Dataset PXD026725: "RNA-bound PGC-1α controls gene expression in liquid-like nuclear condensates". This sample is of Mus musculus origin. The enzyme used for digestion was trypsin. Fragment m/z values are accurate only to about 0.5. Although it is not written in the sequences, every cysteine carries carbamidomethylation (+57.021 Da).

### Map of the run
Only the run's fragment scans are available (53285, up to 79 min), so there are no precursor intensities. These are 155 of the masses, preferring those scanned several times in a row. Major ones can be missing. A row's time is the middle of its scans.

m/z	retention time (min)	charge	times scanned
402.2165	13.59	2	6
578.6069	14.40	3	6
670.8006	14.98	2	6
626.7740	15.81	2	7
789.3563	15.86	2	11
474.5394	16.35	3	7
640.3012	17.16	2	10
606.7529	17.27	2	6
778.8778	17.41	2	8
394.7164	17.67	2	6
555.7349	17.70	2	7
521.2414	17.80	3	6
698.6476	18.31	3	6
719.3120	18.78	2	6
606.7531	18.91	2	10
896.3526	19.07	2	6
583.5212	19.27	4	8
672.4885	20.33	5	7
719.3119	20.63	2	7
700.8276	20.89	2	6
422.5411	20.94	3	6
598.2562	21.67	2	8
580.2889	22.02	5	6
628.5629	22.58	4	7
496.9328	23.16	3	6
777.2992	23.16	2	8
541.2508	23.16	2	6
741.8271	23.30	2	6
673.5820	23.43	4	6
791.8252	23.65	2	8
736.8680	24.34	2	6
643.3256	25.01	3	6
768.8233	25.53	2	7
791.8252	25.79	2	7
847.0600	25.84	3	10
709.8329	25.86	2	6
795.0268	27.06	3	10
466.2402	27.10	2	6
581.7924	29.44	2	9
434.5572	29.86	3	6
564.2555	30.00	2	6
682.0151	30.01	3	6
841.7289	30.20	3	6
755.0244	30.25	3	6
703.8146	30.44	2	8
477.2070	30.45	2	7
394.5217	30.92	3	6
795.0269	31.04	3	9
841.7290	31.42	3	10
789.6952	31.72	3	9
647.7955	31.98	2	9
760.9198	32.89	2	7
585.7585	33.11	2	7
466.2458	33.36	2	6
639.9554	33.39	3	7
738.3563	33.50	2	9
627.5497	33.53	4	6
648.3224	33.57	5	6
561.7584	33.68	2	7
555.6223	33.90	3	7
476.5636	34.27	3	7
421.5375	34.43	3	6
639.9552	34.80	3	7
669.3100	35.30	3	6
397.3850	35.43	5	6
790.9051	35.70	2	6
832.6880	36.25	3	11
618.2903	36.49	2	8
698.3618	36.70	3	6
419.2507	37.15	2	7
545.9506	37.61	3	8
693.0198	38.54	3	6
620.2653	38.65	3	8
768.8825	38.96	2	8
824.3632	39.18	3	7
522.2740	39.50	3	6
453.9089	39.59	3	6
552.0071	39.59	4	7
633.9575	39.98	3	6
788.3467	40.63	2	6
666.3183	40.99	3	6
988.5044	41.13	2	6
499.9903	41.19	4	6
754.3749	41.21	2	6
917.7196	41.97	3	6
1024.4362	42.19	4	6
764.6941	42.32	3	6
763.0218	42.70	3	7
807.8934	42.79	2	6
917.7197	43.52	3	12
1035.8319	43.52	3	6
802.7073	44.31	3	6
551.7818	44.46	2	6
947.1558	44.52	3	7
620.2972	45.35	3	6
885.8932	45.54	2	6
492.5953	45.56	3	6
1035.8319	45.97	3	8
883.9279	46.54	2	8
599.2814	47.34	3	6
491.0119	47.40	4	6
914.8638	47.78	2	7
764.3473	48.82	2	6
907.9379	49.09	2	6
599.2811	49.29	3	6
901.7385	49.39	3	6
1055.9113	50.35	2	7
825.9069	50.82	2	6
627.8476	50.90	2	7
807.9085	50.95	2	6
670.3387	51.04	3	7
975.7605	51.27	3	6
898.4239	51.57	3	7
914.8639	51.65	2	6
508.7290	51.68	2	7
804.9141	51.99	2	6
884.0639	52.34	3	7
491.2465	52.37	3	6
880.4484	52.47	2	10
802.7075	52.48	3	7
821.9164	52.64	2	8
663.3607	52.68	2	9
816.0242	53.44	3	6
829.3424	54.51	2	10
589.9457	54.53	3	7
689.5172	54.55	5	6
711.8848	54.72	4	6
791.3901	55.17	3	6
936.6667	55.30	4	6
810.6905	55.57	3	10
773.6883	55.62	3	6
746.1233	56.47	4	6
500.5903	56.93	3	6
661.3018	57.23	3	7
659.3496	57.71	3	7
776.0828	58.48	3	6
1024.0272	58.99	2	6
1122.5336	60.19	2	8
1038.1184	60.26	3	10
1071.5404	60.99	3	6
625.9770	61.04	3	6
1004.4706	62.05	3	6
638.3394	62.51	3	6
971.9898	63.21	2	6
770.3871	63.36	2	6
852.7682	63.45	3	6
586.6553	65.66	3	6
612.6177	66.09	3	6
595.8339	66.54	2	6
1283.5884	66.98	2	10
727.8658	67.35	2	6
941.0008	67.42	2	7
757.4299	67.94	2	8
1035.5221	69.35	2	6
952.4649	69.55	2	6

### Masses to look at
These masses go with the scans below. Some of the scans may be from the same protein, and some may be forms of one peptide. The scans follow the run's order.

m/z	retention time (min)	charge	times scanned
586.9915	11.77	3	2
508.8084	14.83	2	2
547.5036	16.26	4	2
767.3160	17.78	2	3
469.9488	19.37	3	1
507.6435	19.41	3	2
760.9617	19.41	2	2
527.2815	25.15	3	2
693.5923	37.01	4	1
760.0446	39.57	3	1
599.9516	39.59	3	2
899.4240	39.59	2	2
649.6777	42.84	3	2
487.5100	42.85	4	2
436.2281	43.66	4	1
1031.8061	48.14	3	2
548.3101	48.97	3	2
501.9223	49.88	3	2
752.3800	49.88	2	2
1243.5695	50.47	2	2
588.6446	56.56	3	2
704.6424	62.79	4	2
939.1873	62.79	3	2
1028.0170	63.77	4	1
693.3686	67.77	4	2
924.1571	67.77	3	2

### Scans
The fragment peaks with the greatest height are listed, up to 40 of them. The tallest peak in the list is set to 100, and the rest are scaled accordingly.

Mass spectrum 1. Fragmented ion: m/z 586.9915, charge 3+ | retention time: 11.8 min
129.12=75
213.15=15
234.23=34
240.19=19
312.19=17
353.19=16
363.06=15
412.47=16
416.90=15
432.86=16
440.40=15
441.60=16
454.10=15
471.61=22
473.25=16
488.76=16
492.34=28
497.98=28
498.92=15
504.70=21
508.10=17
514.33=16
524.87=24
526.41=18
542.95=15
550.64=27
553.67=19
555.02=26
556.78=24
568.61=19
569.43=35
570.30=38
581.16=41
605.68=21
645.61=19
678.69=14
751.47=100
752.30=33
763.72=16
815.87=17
Fragment assignments: [(581.16, "parent-H2O+++"), (504.70, "y4"), (568.61, "y9++"), (240.19, "b2"), (553.67, "b5"), (412.47, "a4"), (454.10, "y7++"), (440.40, "b4")]
Best hit: (pyro)-QQISLATQM(ox)VRMILK
Certainty: likely
Other possibilities: (pyro)-QQISLATQMVRM(ox)ILK (unlikely)
Too few site-determining ions to place the modification firmly.

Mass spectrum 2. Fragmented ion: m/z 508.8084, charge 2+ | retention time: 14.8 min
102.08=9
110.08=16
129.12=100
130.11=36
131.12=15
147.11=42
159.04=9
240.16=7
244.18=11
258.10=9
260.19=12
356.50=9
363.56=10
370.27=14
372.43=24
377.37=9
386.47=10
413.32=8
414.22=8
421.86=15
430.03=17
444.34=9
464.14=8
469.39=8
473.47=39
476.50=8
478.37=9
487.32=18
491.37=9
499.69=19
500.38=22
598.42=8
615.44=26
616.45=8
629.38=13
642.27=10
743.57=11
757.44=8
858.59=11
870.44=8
Fragment assignments: [(129.12, "y1-H2O"), (147.11, "y1"), (473.47, "y8++"), (615.44, "y5"), (372.43, "y6++"), (499.69, "parent-H2O++"), (487.32, "y4"), (430.03, "y7++"), (370.27, "y3-H2O"), (629.38, "b6"), (260.19, "y2"), (858.59, "y7"), (743.57, "y6"), (244.18, "y4++"), (159.04, "b2"), (598.42, "y5-NH3"), (757.44, "b7"), (616.45, "y5 isotope"), (870.44, "b8")]
Best hit: ASDKKVQIK
Certainty: confident

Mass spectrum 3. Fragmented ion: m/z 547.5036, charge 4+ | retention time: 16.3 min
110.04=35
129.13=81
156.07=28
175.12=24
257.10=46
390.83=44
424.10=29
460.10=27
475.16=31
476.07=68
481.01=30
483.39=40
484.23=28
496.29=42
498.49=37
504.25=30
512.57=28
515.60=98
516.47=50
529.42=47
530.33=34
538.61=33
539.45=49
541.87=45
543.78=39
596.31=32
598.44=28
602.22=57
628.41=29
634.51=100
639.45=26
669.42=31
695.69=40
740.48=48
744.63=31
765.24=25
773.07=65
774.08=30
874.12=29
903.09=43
Fragment assignments: [(634.51, "y19+++"), (476.07, "b11++"), (773.07, "y15++"), (602.22, "y18+++"), (390.83, "y7++"), (483.39, "y9++"), (110.04, "Imm-H"), (744.63, "y14++"), (874.12, "y17++"), (424.10, "b5-NH3"), (156.07, "b2-NH3"), (175.12, "y1")]
Best hit: DGNPGSDGPPGRDGQPGHKGER
Certainty: probable

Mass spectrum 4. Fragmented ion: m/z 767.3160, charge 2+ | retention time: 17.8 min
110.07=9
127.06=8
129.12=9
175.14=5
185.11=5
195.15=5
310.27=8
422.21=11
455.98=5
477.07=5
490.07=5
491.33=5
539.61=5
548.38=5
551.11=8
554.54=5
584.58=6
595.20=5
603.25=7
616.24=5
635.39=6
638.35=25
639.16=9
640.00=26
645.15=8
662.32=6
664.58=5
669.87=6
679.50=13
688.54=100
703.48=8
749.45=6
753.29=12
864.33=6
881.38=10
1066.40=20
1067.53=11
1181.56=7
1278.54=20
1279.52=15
Fragment assignments: [(688.54, "y12++"), (640.00, "y11++"), (638.35, "y5"), (1278.54, "y11"), (1066.40, "y9"), (1279.52, "y11 isotope"), (679.50, "y12-H2O++"), (753.29, "y6"), (1067.53, "y9 isotope"), (422.21, "y3"), (881.38, "y7"), (639.16, "y5 isotope"), (551.11, "y4"), (1181.56, "y10"), (864.33, "y7-NH3"), (635.39, "b7-H2O"), (175.14, "y1")]
Best hit: TGPPDGQQDSECSR
Certainty: confident

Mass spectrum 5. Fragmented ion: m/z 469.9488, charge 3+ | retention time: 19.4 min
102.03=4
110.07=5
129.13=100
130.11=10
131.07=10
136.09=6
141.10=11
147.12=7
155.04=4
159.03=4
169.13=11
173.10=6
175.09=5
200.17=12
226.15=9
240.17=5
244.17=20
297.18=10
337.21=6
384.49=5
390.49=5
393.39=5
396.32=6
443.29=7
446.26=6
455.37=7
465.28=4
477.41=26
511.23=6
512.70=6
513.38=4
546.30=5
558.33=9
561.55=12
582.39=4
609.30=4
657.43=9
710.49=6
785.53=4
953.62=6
Fragment assignments: [(129.13, "y1-H2O"), (477.41, "y9++"), (244.17, "y2"), (561.55, "y11++"), (141.10, "b2-H2O"), (131.07, "a2"), (657.43, "y6"), (226.15, "y2-H2O"), (558.33, "y5"), (455.37, "b5"), (443.29, "y4"), (147.12, "y1"), (953.62, "y9"), (393.39, "y7++"), (159.03, "b2"), (785.53, "y7")]
Best hit: SAKPAPAKVDAKPK
Certainty: confident

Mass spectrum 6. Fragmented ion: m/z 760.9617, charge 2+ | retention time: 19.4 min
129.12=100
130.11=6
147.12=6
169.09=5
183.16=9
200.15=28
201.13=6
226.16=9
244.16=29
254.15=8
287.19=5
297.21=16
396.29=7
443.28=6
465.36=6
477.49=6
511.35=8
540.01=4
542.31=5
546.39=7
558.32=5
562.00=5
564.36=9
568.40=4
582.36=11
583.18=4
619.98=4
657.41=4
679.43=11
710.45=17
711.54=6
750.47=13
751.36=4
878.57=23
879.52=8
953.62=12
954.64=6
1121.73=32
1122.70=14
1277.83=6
Relative to scan 5, this peptide measures about 113.08 Da heavier. Recurring here: scan 5's y1, y4, y5, y6, y9 and y9++. Shifted by that mass: scan 5's b5 to 568.40 (b6 here).
Fragment assignments: [(129.12, "y1-H2O"), (1121.73, "y11"), (244.16, "y2 or a3"), (1122.70, "y11 isotope"), (953.62, "y9"), (183.16, "b2-H2O"), (226.16, "y2-H2O"), (254.15, "b3-H2O"), (147.12, "y1"), (201.13, "b2"), (1277.83, "b13"), (477.49, "y9++"), (443.28, "y4"), (954.64, "y9 isotope"), (558.32, "y5"), (568.40, "b6"), (657.41, "y6"), (540.01, "b11++")]
Best hit: LSAKPAPAKVDAKPK
Certainty: confident

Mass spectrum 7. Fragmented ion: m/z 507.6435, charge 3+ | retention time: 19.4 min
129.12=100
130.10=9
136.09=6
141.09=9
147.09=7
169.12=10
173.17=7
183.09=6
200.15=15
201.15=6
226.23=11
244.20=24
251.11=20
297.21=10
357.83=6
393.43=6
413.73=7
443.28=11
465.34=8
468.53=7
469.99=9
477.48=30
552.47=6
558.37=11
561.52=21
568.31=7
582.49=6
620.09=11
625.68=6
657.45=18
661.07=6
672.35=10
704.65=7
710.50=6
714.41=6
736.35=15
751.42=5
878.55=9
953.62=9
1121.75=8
Same neutral mass as scan 6, at another charge and at about the same time. Shared peaks include scan 6's b6, y1, y4, y5, y6, y9, y9++ and y11.
Fragment assignments: [(129.12, "y1-H2O"), (477.48, "y9++"), (244.20, "y2"), (561.52, "y11++"), (657.45, "y6"), (736.35, "b8"), (558.37, "y5"), (226.23, "y2-H2O"), (443.28, "y4"), (469.99, "y14+++"), (953.62, "y9"), (1121.75, "y11"), (468.53, "y9-H2O++"), (173.17, "a2"), (147.09, "y1"), (704.65, "y14++"), (568.31, "b6"), (393.43, "y7++"), (661.07, "y13++"), (625.68, "y12++"), (183.09, "b2-H2O"), (552.47, "y11-H2O++")]
Best hit: LSAKPAPAKVDAKPK
Certainty: confident

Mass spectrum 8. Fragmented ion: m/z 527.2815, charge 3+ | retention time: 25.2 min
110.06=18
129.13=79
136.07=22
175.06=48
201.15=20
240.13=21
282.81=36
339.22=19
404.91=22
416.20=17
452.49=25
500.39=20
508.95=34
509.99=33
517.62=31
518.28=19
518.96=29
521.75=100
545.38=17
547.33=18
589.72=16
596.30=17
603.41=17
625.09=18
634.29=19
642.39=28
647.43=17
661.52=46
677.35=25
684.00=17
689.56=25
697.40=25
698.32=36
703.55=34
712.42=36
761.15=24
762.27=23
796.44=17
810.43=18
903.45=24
Fragment assignments: [(129.13, "a1"), (175.06, "y1"), (712.42, "y14++"), (282.81, "b5++"), (508.95, "y10++"), (703.55, "b14++"), (677.35, "b6 or y7"), (452.49, "b8++ or y9++"), (903.45, "b8 or y9"), (339.22, "y7++ or b6++"), (547.33, "b5-NH3"), (603.41, "b12++"), (684.00, "y13++")]
Best hit: RGPPRIPEGSSAAER
Certainty: confident

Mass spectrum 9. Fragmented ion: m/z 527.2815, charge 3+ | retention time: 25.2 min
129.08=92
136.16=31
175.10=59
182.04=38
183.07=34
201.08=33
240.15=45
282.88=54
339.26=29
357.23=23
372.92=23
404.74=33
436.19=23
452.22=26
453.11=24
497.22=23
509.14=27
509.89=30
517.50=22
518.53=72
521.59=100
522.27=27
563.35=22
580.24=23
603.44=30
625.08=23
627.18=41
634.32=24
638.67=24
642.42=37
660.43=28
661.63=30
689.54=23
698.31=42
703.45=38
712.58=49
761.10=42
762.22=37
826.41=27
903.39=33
Same precursor as scan 8 and at about the same time. Recurring here: that scan's b5++, b12++, b14++, y1, y10++ and y14++.
Fragment assignments: [(521.59, "parent-H2O+++"), (129.08, "a1"), (175.10, "y1"), (282.88, "b5++"), (712.58, "y14++"), (703.45, "b14++"), (903.39, "y9"), (603.44, "b12++"), (339.26, "y7++ or b6++"), (660.43, "b6-NH3"), (509.14, "y10++"), (452.22, "y9++ or b8++"), (638.67, "b13++"), (357.23, "y3-H2O")]
Best hit: RGPPRIPEGSSAAER
Certainty: confident

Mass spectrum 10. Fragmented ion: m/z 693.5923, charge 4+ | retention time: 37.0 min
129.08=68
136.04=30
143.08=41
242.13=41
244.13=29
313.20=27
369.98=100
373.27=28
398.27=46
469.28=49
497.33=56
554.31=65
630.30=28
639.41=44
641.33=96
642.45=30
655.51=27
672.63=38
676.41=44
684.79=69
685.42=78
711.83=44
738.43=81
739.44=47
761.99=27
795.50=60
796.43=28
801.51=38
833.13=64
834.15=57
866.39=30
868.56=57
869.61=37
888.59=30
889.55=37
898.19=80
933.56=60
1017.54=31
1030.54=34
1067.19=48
Fragment assignments: [(369.98, "y8++"), (641.33, "y7"), (738.43, "y8"), (898.19, "y21++"), (554.31, "y6"), (795.50, "y9"), (933.56, "y22++"), (497.33, "y5"), (1067.19, "y25++"), (739.44, "y8 isotope"), (398.27, "y9++"), (711.83, "y25+++"), (639.41, "b8"), (143.08, "a2"), (889.55, "b21++"), (1017.54, "b25++"), (642.45, "y7 isotope"), (866.39, "y10"), (796.43, "y9 isotope"), (313.20, "a4"), (761.99, "y17++")]
Best hit: GIP(ox)GAVGAP(ox)GPAGASGDRGEAGAAGPSGPAGPR
Certainty: unlikely

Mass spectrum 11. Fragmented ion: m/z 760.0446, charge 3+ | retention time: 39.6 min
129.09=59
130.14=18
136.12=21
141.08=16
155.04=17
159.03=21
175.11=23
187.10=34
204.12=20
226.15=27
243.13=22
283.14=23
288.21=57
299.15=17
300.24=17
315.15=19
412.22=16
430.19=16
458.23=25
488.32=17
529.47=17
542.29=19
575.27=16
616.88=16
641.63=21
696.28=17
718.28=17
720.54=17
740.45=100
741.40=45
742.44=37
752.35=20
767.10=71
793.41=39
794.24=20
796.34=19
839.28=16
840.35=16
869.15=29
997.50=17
Fragment assignments: [(740.45, "y7"), (767.10, "y16++"), (741.40, "y7 isotope"), (187.10, "b2"), (869.15, "y18++"), (458.23, "y4"), (175.11, "y1"), (159.03, "a2"), (641.63, "y13++"), (315.15, "b4"), (542.29, "b6"), (997.50, "b11"), (718.28, "y15++ or a8"), (412.22, "b5-NH3")]
Best hit: GEAGNIGFPGPKGPSGDPGKPGER
Certainty: probable

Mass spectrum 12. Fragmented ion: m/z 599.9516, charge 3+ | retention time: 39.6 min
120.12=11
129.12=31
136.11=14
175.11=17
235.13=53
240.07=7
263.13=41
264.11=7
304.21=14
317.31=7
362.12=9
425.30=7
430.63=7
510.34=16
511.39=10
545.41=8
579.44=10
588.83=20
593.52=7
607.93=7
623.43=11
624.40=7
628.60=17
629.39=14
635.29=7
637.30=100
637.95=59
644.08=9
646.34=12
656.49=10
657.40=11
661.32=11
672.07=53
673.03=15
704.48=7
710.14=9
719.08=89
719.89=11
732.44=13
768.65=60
Fragment assignments: [(637.30, "y12++"), (719.08, "y13++"), (768.65, "y14++"), (235.13, "a2"), (263.13, "b2"), (588.83, "y11++"), (175.11, "y1"), (304.21, "y2"), (136.11, "Imm-Y"), (646.34, "y6"), (120.12, "Imm-F"), (362.12, "b3"), (545.41, "y10++"), (704.48, "b13++")]
Best hit: DFVYPSSAREPSASER
Certainty: confident

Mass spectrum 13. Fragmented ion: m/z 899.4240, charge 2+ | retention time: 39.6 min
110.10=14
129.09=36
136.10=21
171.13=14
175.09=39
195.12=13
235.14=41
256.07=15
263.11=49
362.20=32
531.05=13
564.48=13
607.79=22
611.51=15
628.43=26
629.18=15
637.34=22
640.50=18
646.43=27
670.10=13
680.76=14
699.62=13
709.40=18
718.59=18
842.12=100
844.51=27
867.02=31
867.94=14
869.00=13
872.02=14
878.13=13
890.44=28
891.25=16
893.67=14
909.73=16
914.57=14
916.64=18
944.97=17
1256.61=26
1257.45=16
The same neutral mass as scan 12, in a different charge state and at about the same time. Recurring here: scan 12's b2, b3, y1, y6 and y12++.
Fragment assignments: [(842.12, "y15++"), (263.11, "b2"), (235.14, "a2"), (175.09, "y1"), (362.20, "b3"), (890.44, "parent-H2O++"), (646.43, "y6"), (1256.61, "y12-NH3"), (628.43, "y12-H2O++ or y6-H2O"), (637.34, "y12++"), (136.10, "Imm-Y"), (709.40, "b6"), (1257.45, "y12-NH3 isotope")]
Best hit: DFVYPSSAREPSASER
Certainty: confident

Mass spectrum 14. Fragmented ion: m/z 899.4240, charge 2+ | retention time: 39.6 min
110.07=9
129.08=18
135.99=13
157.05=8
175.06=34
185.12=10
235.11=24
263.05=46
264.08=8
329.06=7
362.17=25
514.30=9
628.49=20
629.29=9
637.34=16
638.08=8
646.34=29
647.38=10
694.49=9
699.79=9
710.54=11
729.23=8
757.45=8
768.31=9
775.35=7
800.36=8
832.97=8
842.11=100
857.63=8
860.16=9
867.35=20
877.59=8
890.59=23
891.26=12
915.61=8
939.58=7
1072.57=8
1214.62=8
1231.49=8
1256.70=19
The same precursor as scan 13 and at about the same time. The peaks in common include that scan's b2, b3, y1, y6, y12++ and y15++.
Fragment assignments: [(842.11, "y15++"), (263.05, "b2"), (175.06, "y1"), (646.34, "y6"), (362.17, "b3"), (235.11, "a2"), (890.59, "parent-H2O++"), (628.49, "y12-H2O++"), (867.35, "b8"), (637.34, "y12++"), (135.99, "Imm-Y"), (647.38, "y6 isotope"), (768.31, "a7 or y14++"), (832.97, "y15-H2O++"), (157.05, "y1-H2O"), (1072.57, "y10-NH3"), (1231.49, "b11-H2O"), (775.35, "y7")]
Best hit: DFVYPSSAREPSASER
Certainty: confident

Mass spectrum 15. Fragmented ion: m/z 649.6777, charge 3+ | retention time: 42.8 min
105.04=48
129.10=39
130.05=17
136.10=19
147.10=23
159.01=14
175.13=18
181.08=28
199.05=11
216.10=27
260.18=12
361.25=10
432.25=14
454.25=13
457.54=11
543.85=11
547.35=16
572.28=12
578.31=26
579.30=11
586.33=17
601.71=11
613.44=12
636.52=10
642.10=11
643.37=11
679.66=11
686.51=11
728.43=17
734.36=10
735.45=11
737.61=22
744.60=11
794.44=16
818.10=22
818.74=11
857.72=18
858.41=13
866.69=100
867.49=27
Fragment assignments: [(866.69, "y15++"), (129.10, "y1-H2O"), (181.08, "y3++"), (216.10, "b2"), (147.10, "y1"), (818.10, "y14++"), (136.10, "Imm-Y"), (547.35, "y5"), (432.25, "y4"), (260.18, "y2"), (199.05, "b2-NH3"), (361.25, "y3")]
Best hit: SQPSLRPKDYEVDATLK
Certainty: confident

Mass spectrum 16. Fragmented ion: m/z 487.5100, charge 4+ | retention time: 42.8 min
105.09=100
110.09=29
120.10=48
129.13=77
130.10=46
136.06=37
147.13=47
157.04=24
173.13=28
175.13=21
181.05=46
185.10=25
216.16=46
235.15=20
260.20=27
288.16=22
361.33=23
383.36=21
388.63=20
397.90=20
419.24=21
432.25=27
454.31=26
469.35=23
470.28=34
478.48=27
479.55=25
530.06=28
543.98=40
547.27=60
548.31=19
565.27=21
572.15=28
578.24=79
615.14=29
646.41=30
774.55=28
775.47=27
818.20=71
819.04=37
Same neutral mass as scan 15, at another charge and at about the same time. The peaks in common include scan 15's b2, y1, y2, y3, y3++, y4, y5 and y14++.
Fragment assignments: [(129.13, "y1-H2O"), (818.20, "y14++"), (547.27, "y5"), (147.13, "y1"), (181.05, "y3++"), (216.16, "b2"), (136.06, "Imm-Y"), (646.41, "y6"), (774.55, "y13++"), (260.20, "y2"), (432.25, "y4"), (775.47, "y7"), (361.33, "y3"), (548.31, "y5 isotope")]
Best hit: SQPSLRPKDYEVDATLK
Certainty: confident

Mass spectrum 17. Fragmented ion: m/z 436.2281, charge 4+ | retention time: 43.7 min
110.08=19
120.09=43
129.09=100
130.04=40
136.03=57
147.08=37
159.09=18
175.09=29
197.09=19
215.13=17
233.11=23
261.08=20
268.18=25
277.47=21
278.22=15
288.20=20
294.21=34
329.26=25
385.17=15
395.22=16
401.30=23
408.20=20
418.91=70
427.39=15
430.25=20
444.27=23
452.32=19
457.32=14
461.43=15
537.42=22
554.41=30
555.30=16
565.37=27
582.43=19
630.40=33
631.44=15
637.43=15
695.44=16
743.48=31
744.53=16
Fragment assignments: -
Best hit: unknown

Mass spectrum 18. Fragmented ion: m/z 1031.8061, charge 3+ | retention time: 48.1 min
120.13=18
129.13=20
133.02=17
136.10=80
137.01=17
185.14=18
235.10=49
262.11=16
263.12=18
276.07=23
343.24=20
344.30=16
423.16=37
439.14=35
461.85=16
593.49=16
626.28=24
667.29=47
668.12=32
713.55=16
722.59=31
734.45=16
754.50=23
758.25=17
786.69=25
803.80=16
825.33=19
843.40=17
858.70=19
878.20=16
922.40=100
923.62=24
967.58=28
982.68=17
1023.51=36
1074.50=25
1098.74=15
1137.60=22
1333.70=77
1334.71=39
Fragment assignments: [(922.40, "y8"), (136.10, "Imm-Y"), (1333.70, "y12"), (235.10, "a2"), (667.29, "b5-H2O or y12++"), (1334.71, "y12 isotope"), (423.16, "b3"), (1023.51, "y9"), (967.58, "y17++"), (626.28, "y5"), (754.50, "y6"), (1137.60, "y10"), (343.24, "b5++"), (825.33, "y7"), (120.13, "Imm-F"), (263.12, "b2"), (262.11, "y2"), (803.80, "y22+++"), (461.85, "y8++")]
Best hit: VYCDFSTGETCIQAQPVNTPAKNSYSR
Certainty: probable

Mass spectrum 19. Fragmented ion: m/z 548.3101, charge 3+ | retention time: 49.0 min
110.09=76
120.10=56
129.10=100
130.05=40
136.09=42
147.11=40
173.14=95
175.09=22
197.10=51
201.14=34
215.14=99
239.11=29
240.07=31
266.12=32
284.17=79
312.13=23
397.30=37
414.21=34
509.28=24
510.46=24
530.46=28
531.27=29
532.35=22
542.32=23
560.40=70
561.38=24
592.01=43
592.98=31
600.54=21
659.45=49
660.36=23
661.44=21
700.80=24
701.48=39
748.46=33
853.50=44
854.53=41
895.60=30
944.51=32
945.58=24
Fragment assignments: [(129.10, "y1-H2O"), (215.14, "a2"), (284.17, "y2"), (110.09, "Imm-H"), (560.40, "y4"), (659.45, "y5"), (136.09, "Imm-Y"), (147.11, "y1"), (397.30, "y3"), (266.12, "y2-H2O"), (944.51, "y8"), (945.58, "y8 isotope"), (700.80, "y12++"), (561.38, "y4 isotope"), (660.36, "y5 isotope"), (312.13, "b3-H2O")]
Best hit: ELSLQKGDIVYIHK
Certainty: confident

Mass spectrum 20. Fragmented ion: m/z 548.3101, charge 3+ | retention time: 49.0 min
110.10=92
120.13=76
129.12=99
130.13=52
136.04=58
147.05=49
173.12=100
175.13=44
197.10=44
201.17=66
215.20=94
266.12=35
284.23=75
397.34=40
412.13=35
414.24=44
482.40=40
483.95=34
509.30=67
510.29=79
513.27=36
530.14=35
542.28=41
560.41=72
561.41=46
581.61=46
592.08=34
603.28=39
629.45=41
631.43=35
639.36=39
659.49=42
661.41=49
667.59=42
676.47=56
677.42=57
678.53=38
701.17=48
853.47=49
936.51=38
Same precursor as scan 19 and at about the same time. Shared peaks include that scan's y1, y2, y3, y4, y5 and y12++.
Fragment assignments: [(129.12, "y1-H2O"), (215.20, "a2"), (110.10, "Imm-H"), (284.23, "y2"), (560.41, "y4"), (136.04, "Imm-Y"), (147.05, "y1"), (701.17, "y12++"), (659.49, "y5"), (397.34, "y3")]
Best hit: ELSLQKGDIVYIHK
Certainty: probable

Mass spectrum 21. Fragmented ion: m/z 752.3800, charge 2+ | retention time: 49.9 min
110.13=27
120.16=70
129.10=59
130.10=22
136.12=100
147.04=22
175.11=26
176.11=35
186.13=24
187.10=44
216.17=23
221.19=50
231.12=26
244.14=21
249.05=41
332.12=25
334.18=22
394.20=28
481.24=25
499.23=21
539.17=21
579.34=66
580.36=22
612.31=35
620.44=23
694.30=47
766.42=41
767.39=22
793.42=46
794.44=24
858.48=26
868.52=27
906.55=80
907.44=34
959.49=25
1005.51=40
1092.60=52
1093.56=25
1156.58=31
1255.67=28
Fragment assignments: [(136.12, "Imm-Y"), (906.55, "y8"), (579.34, "y5"), (129.10, "y1-H2O"), (1092.60, "y10"), (221.19, "a2"), (694.30, "y6"), (793.42, "y7"), (249.05, "b2"), (1005.51, "y9"), (907.44, "y8 isotope"), (394.20, "b3-H2O"), (1255.67, "y11"), (231.12, "b2-H2O"), (481.24, "b4-H2O"), (1093.56, "y10 isotope"), (794.44, "y7 isotope"), (147.04, "y1"), (499.23, "b4")]
Best hit: FTYSVLVDGCSKK
Certainty: confident

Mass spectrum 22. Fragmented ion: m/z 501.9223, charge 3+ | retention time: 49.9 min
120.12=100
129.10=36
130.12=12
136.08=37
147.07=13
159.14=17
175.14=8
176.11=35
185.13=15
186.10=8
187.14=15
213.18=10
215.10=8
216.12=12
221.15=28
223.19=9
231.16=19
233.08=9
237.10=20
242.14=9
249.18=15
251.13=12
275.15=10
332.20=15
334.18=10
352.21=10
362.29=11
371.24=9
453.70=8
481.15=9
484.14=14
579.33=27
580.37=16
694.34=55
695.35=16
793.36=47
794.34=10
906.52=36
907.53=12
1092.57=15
Same neutral mass as scan 21, at another charge and at about the same time. The peaks in common include that scan's b2, y1, y5, y6, y7, y8 and y10.
Fragment assignments: [(120.12, "Imm-F"), (694.34, "y6"), (793.36, "y7"), (136.08, "Imm-Y"), (906.52, "y8"), (129.10, "y1-H2O"), (221.15, "a2"), (579.33, "y5"), (231.16, "b2-H2O"), (695.35, "y6 isotope"), (249.18, "b2"), (1092.57, "y10"), (147.07, "y1"), (907.53, "y8 isotope"), (362.29, "y3"), (794.34, "y7 isotope"), (275.15, "y2"), (481.15, "b4-H2O"), (453.70, "y8++")]
Best hit: FTYSVLVDGCSKK
Certainty: confident

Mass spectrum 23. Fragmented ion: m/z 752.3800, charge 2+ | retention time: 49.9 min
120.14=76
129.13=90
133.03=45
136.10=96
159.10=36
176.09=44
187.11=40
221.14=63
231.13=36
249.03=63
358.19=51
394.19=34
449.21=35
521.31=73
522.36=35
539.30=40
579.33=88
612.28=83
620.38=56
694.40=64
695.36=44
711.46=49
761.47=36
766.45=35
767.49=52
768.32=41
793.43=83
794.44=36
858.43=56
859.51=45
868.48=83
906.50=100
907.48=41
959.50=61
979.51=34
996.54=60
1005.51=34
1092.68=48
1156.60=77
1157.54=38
Same precursor as scan 21 and at about the same time. Shared peaks include that scan's b2, y5, y6, y7, y8, y9 and y10.
Fragment assignments: [(906.50, "y8"), (136.10, "Imm-Y"), (129.13, "y1-H2O"), (579.33, "y5"), (793.43, "y7"), (694.40, "y6"), (249.03, "b2"), (221.14, "a2"), (711.46, "b6"), (1092.68, "y10"), (907.48, "y8 isotope"), (231.13, "b2-H2O"), (794.44, "y7 isotope"), (522.36, "y4"), (394.19, "b3-H2O"), (1005.51, "y9")]
Best hit: FTYSVLVDGCSKK
Certainty: confident

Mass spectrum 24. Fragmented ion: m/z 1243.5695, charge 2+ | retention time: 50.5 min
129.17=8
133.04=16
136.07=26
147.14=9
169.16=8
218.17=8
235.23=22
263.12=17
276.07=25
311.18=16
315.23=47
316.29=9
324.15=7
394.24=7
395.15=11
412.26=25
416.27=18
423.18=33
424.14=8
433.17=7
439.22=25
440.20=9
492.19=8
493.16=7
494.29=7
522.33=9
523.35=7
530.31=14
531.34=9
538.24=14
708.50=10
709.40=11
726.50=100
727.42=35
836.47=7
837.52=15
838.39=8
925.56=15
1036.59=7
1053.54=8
Against scan 18, the neutral mass is about 607.27 Da lighter. The peaks in common include scan 18's b2 and b3. Shifted by that mass: scan 18's y6 to 147.14 (y1 here), y7 to 218.17 (y2 here), y8 to 315.23 (y3 here), y9 to 416.27 (y4 here), y10 to 530.31 (y5 here).
Fragment assignments: [(726.50, "y7"), (315.23, "y3"), (727.42, "y7 isotope"), (423.18, "b3"), (136.07, "Imm-Y"), (235.23, "a2"), (416.27, "y4"), (263.12, "b2"), (925.56, "y9"), (837.52, "y8-NH3"), (530.31, "y5"), (538.24, "b4"), (395.15, "a3"), (709.40, "y7-NH3"), (708.50, "y7-H2O"), (147.14, "y1"), (1053.54, "y10"), (838.39, "y8-NH3 isotope"), (129.17, "y1-H2O"), (218.17, "y2"), (424.14, "b3 isotope"), (836.47, "y8-H2O"), (1036.59, "y10-NH3")]
Best hit: VYCDFSTGETCIQAQPVNTPAK
Certainty: confident

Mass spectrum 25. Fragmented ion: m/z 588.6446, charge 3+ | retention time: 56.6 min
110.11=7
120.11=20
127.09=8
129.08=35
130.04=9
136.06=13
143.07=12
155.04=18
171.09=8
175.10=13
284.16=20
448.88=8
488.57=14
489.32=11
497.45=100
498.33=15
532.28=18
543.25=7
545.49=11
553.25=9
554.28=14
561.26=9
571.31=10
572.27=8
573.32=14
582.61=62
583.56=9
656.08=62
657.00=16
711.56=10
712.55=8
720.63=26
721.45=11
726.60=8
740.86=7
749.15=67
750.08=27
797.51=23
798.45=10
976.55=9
Fragment assignments: [(497.45, "y10++"), (749.15, "y15++"), (656.08, "y13++"), (720.63, "y14++"), (797.51, "y16++"), (120.11, "Imm-F"), (532.28, "y16+++"), (554.28, "y11++"), (573.32, "a6 or y12-H2O++"), (175.10, "y1"), (143.07, "a2"), (711.56, "y14-H2O++"), (448.88, "y9++"), (171.09, "b2")]
Best hit: GLPGEFGLPGPAGPRGER
Certainty: confident

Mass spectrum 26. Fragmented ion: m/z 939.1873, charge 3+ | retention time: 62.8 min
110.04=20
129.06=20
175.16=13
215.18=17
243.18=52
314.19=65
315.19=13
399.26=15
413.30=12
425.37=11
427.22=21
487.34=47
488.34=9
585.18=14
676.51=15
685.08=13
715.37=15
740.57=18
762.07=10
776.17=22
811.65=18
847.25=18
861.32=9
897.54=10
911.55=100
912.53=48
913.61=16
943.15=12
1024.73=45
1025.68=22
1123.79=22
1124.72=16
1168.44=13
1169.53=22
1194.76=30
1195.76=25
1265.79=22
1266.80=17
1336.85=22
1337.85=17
Fragment assignments: [(911.55, "y8"), (314.19, "b3"), (243.18, "b2"), (912.53, "y8 isotope"), (487.34, "y4"), (1024.73, "y9 or y19++"), (1194.76, "y11"), (1195.76, "y11 isotope"), (1123.79, "y10"), (776.17, "b14++"), (1336.85, "y13"), (1265.79, "y12"), (427.22, "b4"), (110.04, "Imm-H"), (811.65, "b15++"), (740.57, "b13++"), (847.25, "b16++"), (1337.85, "y13 isotope"), (215.18, "a2"), (1266.80, "y12 isotope"), (1124.72, "y10 isotope"), (676.51, "b12++"), (399.26, "a4"), (715.37, "y6"), (175.16, "y1"), (943.15, "y18++"), (488.34, "y4 isotope")]
Best hit: IEAIVKNYPEGHQAAAVLPVLDLAQR
Certainty: confident

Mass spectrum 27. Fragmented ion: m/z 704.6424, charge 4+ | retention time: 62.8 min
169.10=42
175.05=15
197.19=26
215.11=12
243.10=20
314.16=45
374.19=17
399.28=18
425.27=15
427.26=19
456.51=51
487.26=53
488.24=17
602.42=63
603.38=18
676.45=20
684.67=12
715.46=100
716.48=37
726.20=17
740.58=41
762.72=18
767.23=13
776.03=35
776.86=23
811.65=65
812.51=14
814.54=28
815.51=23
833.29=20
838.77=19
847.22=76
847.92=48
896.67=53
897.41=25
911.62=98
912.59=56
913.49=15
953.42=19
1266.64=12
Same neutral mass as scan 26, at another charge and at about the same time. Shared peaks include scan 26's b13++, b14++, b15++, b16++, y1, y4, y6 and y8.
Fragment assignments: [(715.46, "y6"), (911.62, "y8"), (847.22, "b16++"), (811.65, "b15++"), (602.42, "y5"), (912.59, "y8 isotope"), (487.26, "y4"), (896.67, "b17++"), (456.51, "y8++"), (314.16, "b3"), (740.58, "b13++"), (716.48, "y6 isotope"), (776.03, "b14++"), (814.54, "y7"), (243.10, "b2"), (676.45, "b12++"), (427.26, "b4"), (953.42, "b18++"), (838.77, "b24+++ or b16-NH3++"), (399.28, "a4"), (603.38, "y5 isotope"), (374.19, "y3"), (488.24, "y4 isotope"), (175.05, "y1"), (215.11, "a2")]
Best hit: IEAIVKNYPEGHQAAAVLPVLDLAQR
Certainty: confident

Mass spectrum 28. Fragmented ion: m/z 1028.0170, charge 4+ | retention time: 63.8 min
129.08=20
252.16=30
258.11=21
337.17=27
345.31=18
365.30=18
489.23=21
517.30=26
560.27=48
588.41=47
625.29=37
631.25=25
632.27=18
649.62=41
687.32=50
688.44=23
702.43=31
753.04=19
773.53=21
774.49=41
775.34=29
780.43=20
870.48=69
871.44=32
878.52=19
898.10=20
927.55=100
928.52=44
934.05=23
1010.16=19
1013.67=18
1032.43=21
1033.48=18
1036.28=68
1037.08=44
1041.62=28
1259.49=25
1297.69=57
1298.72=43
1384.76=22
Fragment assignments: -
Best hit: no confident match

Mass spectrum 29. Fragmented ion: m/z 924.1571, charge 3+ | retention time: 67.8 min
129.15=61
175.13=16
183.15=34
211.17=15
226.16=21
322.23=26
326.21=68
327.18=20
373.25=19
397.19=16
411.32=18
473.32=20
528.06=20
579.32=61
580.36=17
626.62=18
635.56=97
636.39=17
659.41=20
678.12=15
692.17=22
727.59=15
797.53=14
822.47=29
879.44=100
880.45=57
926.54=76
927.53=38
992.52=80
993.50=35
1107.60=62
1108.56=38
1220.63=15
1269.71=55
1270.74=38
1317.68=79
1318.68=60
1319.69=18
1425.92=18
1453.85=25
Fragment assignments: [(879.44, "y8"), (635.56, "b11++"), (992.52, "y9"), (1317.68, "y12"), (326.21, "b3-H2O"), (1107.60, "y10"), (579.32, "y4"), (1318.68, "y12 isotope"), (880.45, "y8 isotope"), (1269.71, "b11"), (1270.74, "b11 isotope"), (1108.56, "y10 isotope"), (993.50, "y9 isotope"), (822.47, "y7"), (322.23, "y2"), (1453.85, "b13"), (692.17, "b12++"), (226.16, "y3++"), (659.41, "y12++"), (580.36, "y4 isotope"), (175.13, "y1"), (1220.63, "y11"), (727.59, "b13++"), (797.53, "b7")]
Best hit: TNKPSRLPFLDIAPLDIGGADQEFR
Certainty: confident

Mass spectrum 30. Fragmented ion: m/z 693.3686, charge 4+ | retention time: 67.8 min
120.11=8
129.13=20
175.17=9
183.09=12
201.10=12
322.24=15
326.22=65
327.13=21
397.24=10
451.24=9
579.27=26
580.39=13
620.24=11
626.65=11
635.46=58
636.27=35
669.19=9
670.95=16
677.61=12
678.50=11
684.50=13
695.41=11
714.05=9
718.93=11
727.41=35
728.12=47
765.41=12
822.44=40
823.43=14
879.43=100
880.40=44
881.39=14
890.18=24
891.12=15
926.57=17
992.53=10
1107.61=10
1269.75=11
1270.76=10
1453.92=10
Same neutral mass as scan 29, in a different charge state and at about the same time. Shared peaks include that scan's b13++, y1, y2, y4, y7, y8, y9 and y10.
Fragment assignments: [(879.43, "y8"), (326.22, "b3-H2O"), (635.46, "b11++"), (880.40, "y8 isotope"), (822.44, "y7"), (727.41, "b13++"), (579.27, "y4"), (890.18, "b16++"), (322.24, "y2"), (823.43, "y7 isotope"), (684.50, "b6"), (580.39, "y4 isotope"), (765.41, "y6"), (1269.75, "b11"), (1453.92, "b13"), (1270.76, "b11 isotope"), (992.53, "y9"), (1107.61, "y10"), (451.24, "y3"), (175.17, "y1"), (120.11, "Imm-F")]
Best hit: TNKPSRLPFLDIAPLDIGGADQEFR
Certainty: confident

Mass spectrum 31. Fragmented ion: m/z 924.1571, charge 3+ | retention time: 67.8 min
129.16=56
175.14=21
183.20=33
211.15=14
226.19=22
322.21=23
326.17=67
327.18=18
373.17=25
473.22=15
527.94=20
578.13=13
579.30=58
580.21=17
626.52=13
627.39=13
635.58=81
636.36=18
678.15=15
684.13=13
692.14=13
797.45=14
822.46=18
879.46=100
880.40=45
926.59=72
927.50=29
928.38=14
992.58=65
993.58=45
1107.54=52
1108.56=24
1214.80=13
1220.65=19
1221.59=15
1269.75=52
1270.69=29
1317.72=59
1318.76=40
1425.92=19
The same precursor as scan 29 and at about the same time. The peaks in common include scan 29's y3++, y4, y7, y8, y9, y10, y11 and y12.
Fragment assignments: [(879.46, "y8"), (635.58, "b11++"), (992.58, "y9"), (1317.72, "y12"), (579.30, "y4"), (1269.75, "b11"), (1107.54, "y10"), (993.58, "y9 isotope"), (880.40, "y8 isotope"), (1318.76, "y12 isotope"), (1270.69, "b11 isotope"), (1108.56, "y10 isotope"), (322.21, "y2"), (226.19, "y3++"), (175.14, "y1"), (1220.65, "y11"), (1425.92, "a13"), (822.46, "y7"), (580.21, "y4 isotope"), (1221.59, "y11 isotope"), (797.45, "b7"), (578.13, "b10++"), (692.14, "b12++")]
Best hit: TNKPSRLPFLDIAPLDIGGADQEFR
Certainty: confident

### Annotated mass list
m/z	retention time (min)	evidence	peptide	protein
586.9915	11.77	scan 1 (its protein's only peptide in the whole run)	(pyro)-QQISLATQM(ox)VRMILK (site uncertain)	Cct5 (rests on one peptide)
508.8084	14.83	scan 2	ASDKKVQIK	Hmgn1
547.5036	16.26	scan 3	DGNPGSDGPPGRDGQPGHKGER	Col1a2
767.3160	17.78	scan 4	TGPPDGQQDSECSR	Txlng
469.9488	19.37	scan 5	SAKPAPAKVDAKPK	Hmgn1
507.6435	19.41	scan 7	LSAKPAPAKVDAKPK	Hmgn1
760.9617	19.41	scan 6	LSAKPAPAKVDAKPK	Hmgn1
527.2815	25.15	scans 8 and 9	RGPPRIPEGSSAAER	Ogfod3
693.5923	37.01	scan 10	GIP(ox)GAVGAP(ox)GPAGASGDRGEAGAAGPSGPAGPR (only a guess)	Col1a2, if the peptide is right
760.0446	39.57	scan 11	GEAGNIGFPGPKGPSGDPGKPGER	Col1a2
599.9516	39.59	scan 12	DFVYPSSAREPSASER	Sorbs3
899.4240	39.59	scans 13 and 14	DFVYPSSAREPSASER	Sorbs3
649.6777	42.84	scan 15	SQPSLRPKDYEVDATLK	Col1a2
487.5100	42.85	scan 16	SQPSLRPKDYEVDATLK	Col1a2
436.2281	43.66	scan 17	unlabelled	-
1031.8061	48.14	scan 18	VYCDFSTGETCIQAQPVNTPAKNSYSR	Col1a2
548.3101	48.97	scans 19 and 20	ELSLQKGDIVYIHK	Sorbs3
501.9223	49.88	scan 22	FTYSVLVDGCSKK	Col1a2
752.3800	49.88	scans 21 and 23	FTYSVLVDGCSKK	Col1a2
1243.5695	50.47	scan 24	VYCDFSTGETCIQAQPVNTPAK	Col1a2
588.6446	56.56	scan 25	GLPGEFGLPGPAGPRGER	Col1a2
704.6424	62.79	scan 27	IEAIVKNYPEGHQAAAVLPVLDLAQR	Ndufv2
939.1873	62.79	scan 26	IEAIVKNYPEGHQAAAVLPVLDLAQR	Ndufv2
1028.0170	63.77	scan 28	unlabelled	-
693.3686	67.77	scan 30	TNKPSRLPFLDIAPLDIGGADQEFR	Col1a2
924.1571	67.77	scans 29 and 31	TNKPSRLPFLDIAPLDIGGADQEFR	Col1a2

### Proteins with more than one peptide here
- Scans 2, 5, 6 and 7: 3 peptides of Non-histone chromosomal protein HMG-14 (Hmgn1, P18608). These scans cover residues 23-37 and 45-53 of its 96 residues.
- Scans 3, 11, 15, 16, 18, 21, 22, 23, 24, 25, 29, 30 and 31: 8 peptides of Collagen alpha-2(I) chain (Col1a2, Q01149). These scans cover residues 493-516, 580-597, 933-954, 1130-1146, 1199-1225, 1314-1326 and 1339-1363 of its 1372 residues. Scan 10 may belong here too.
- Scans 12, 13, 14, 19 and 20: 2 peptides of Vinexin (Sorbs3, Q9R1Z8). These scans cover residues 419-434 and 462-475 of its 733 residues.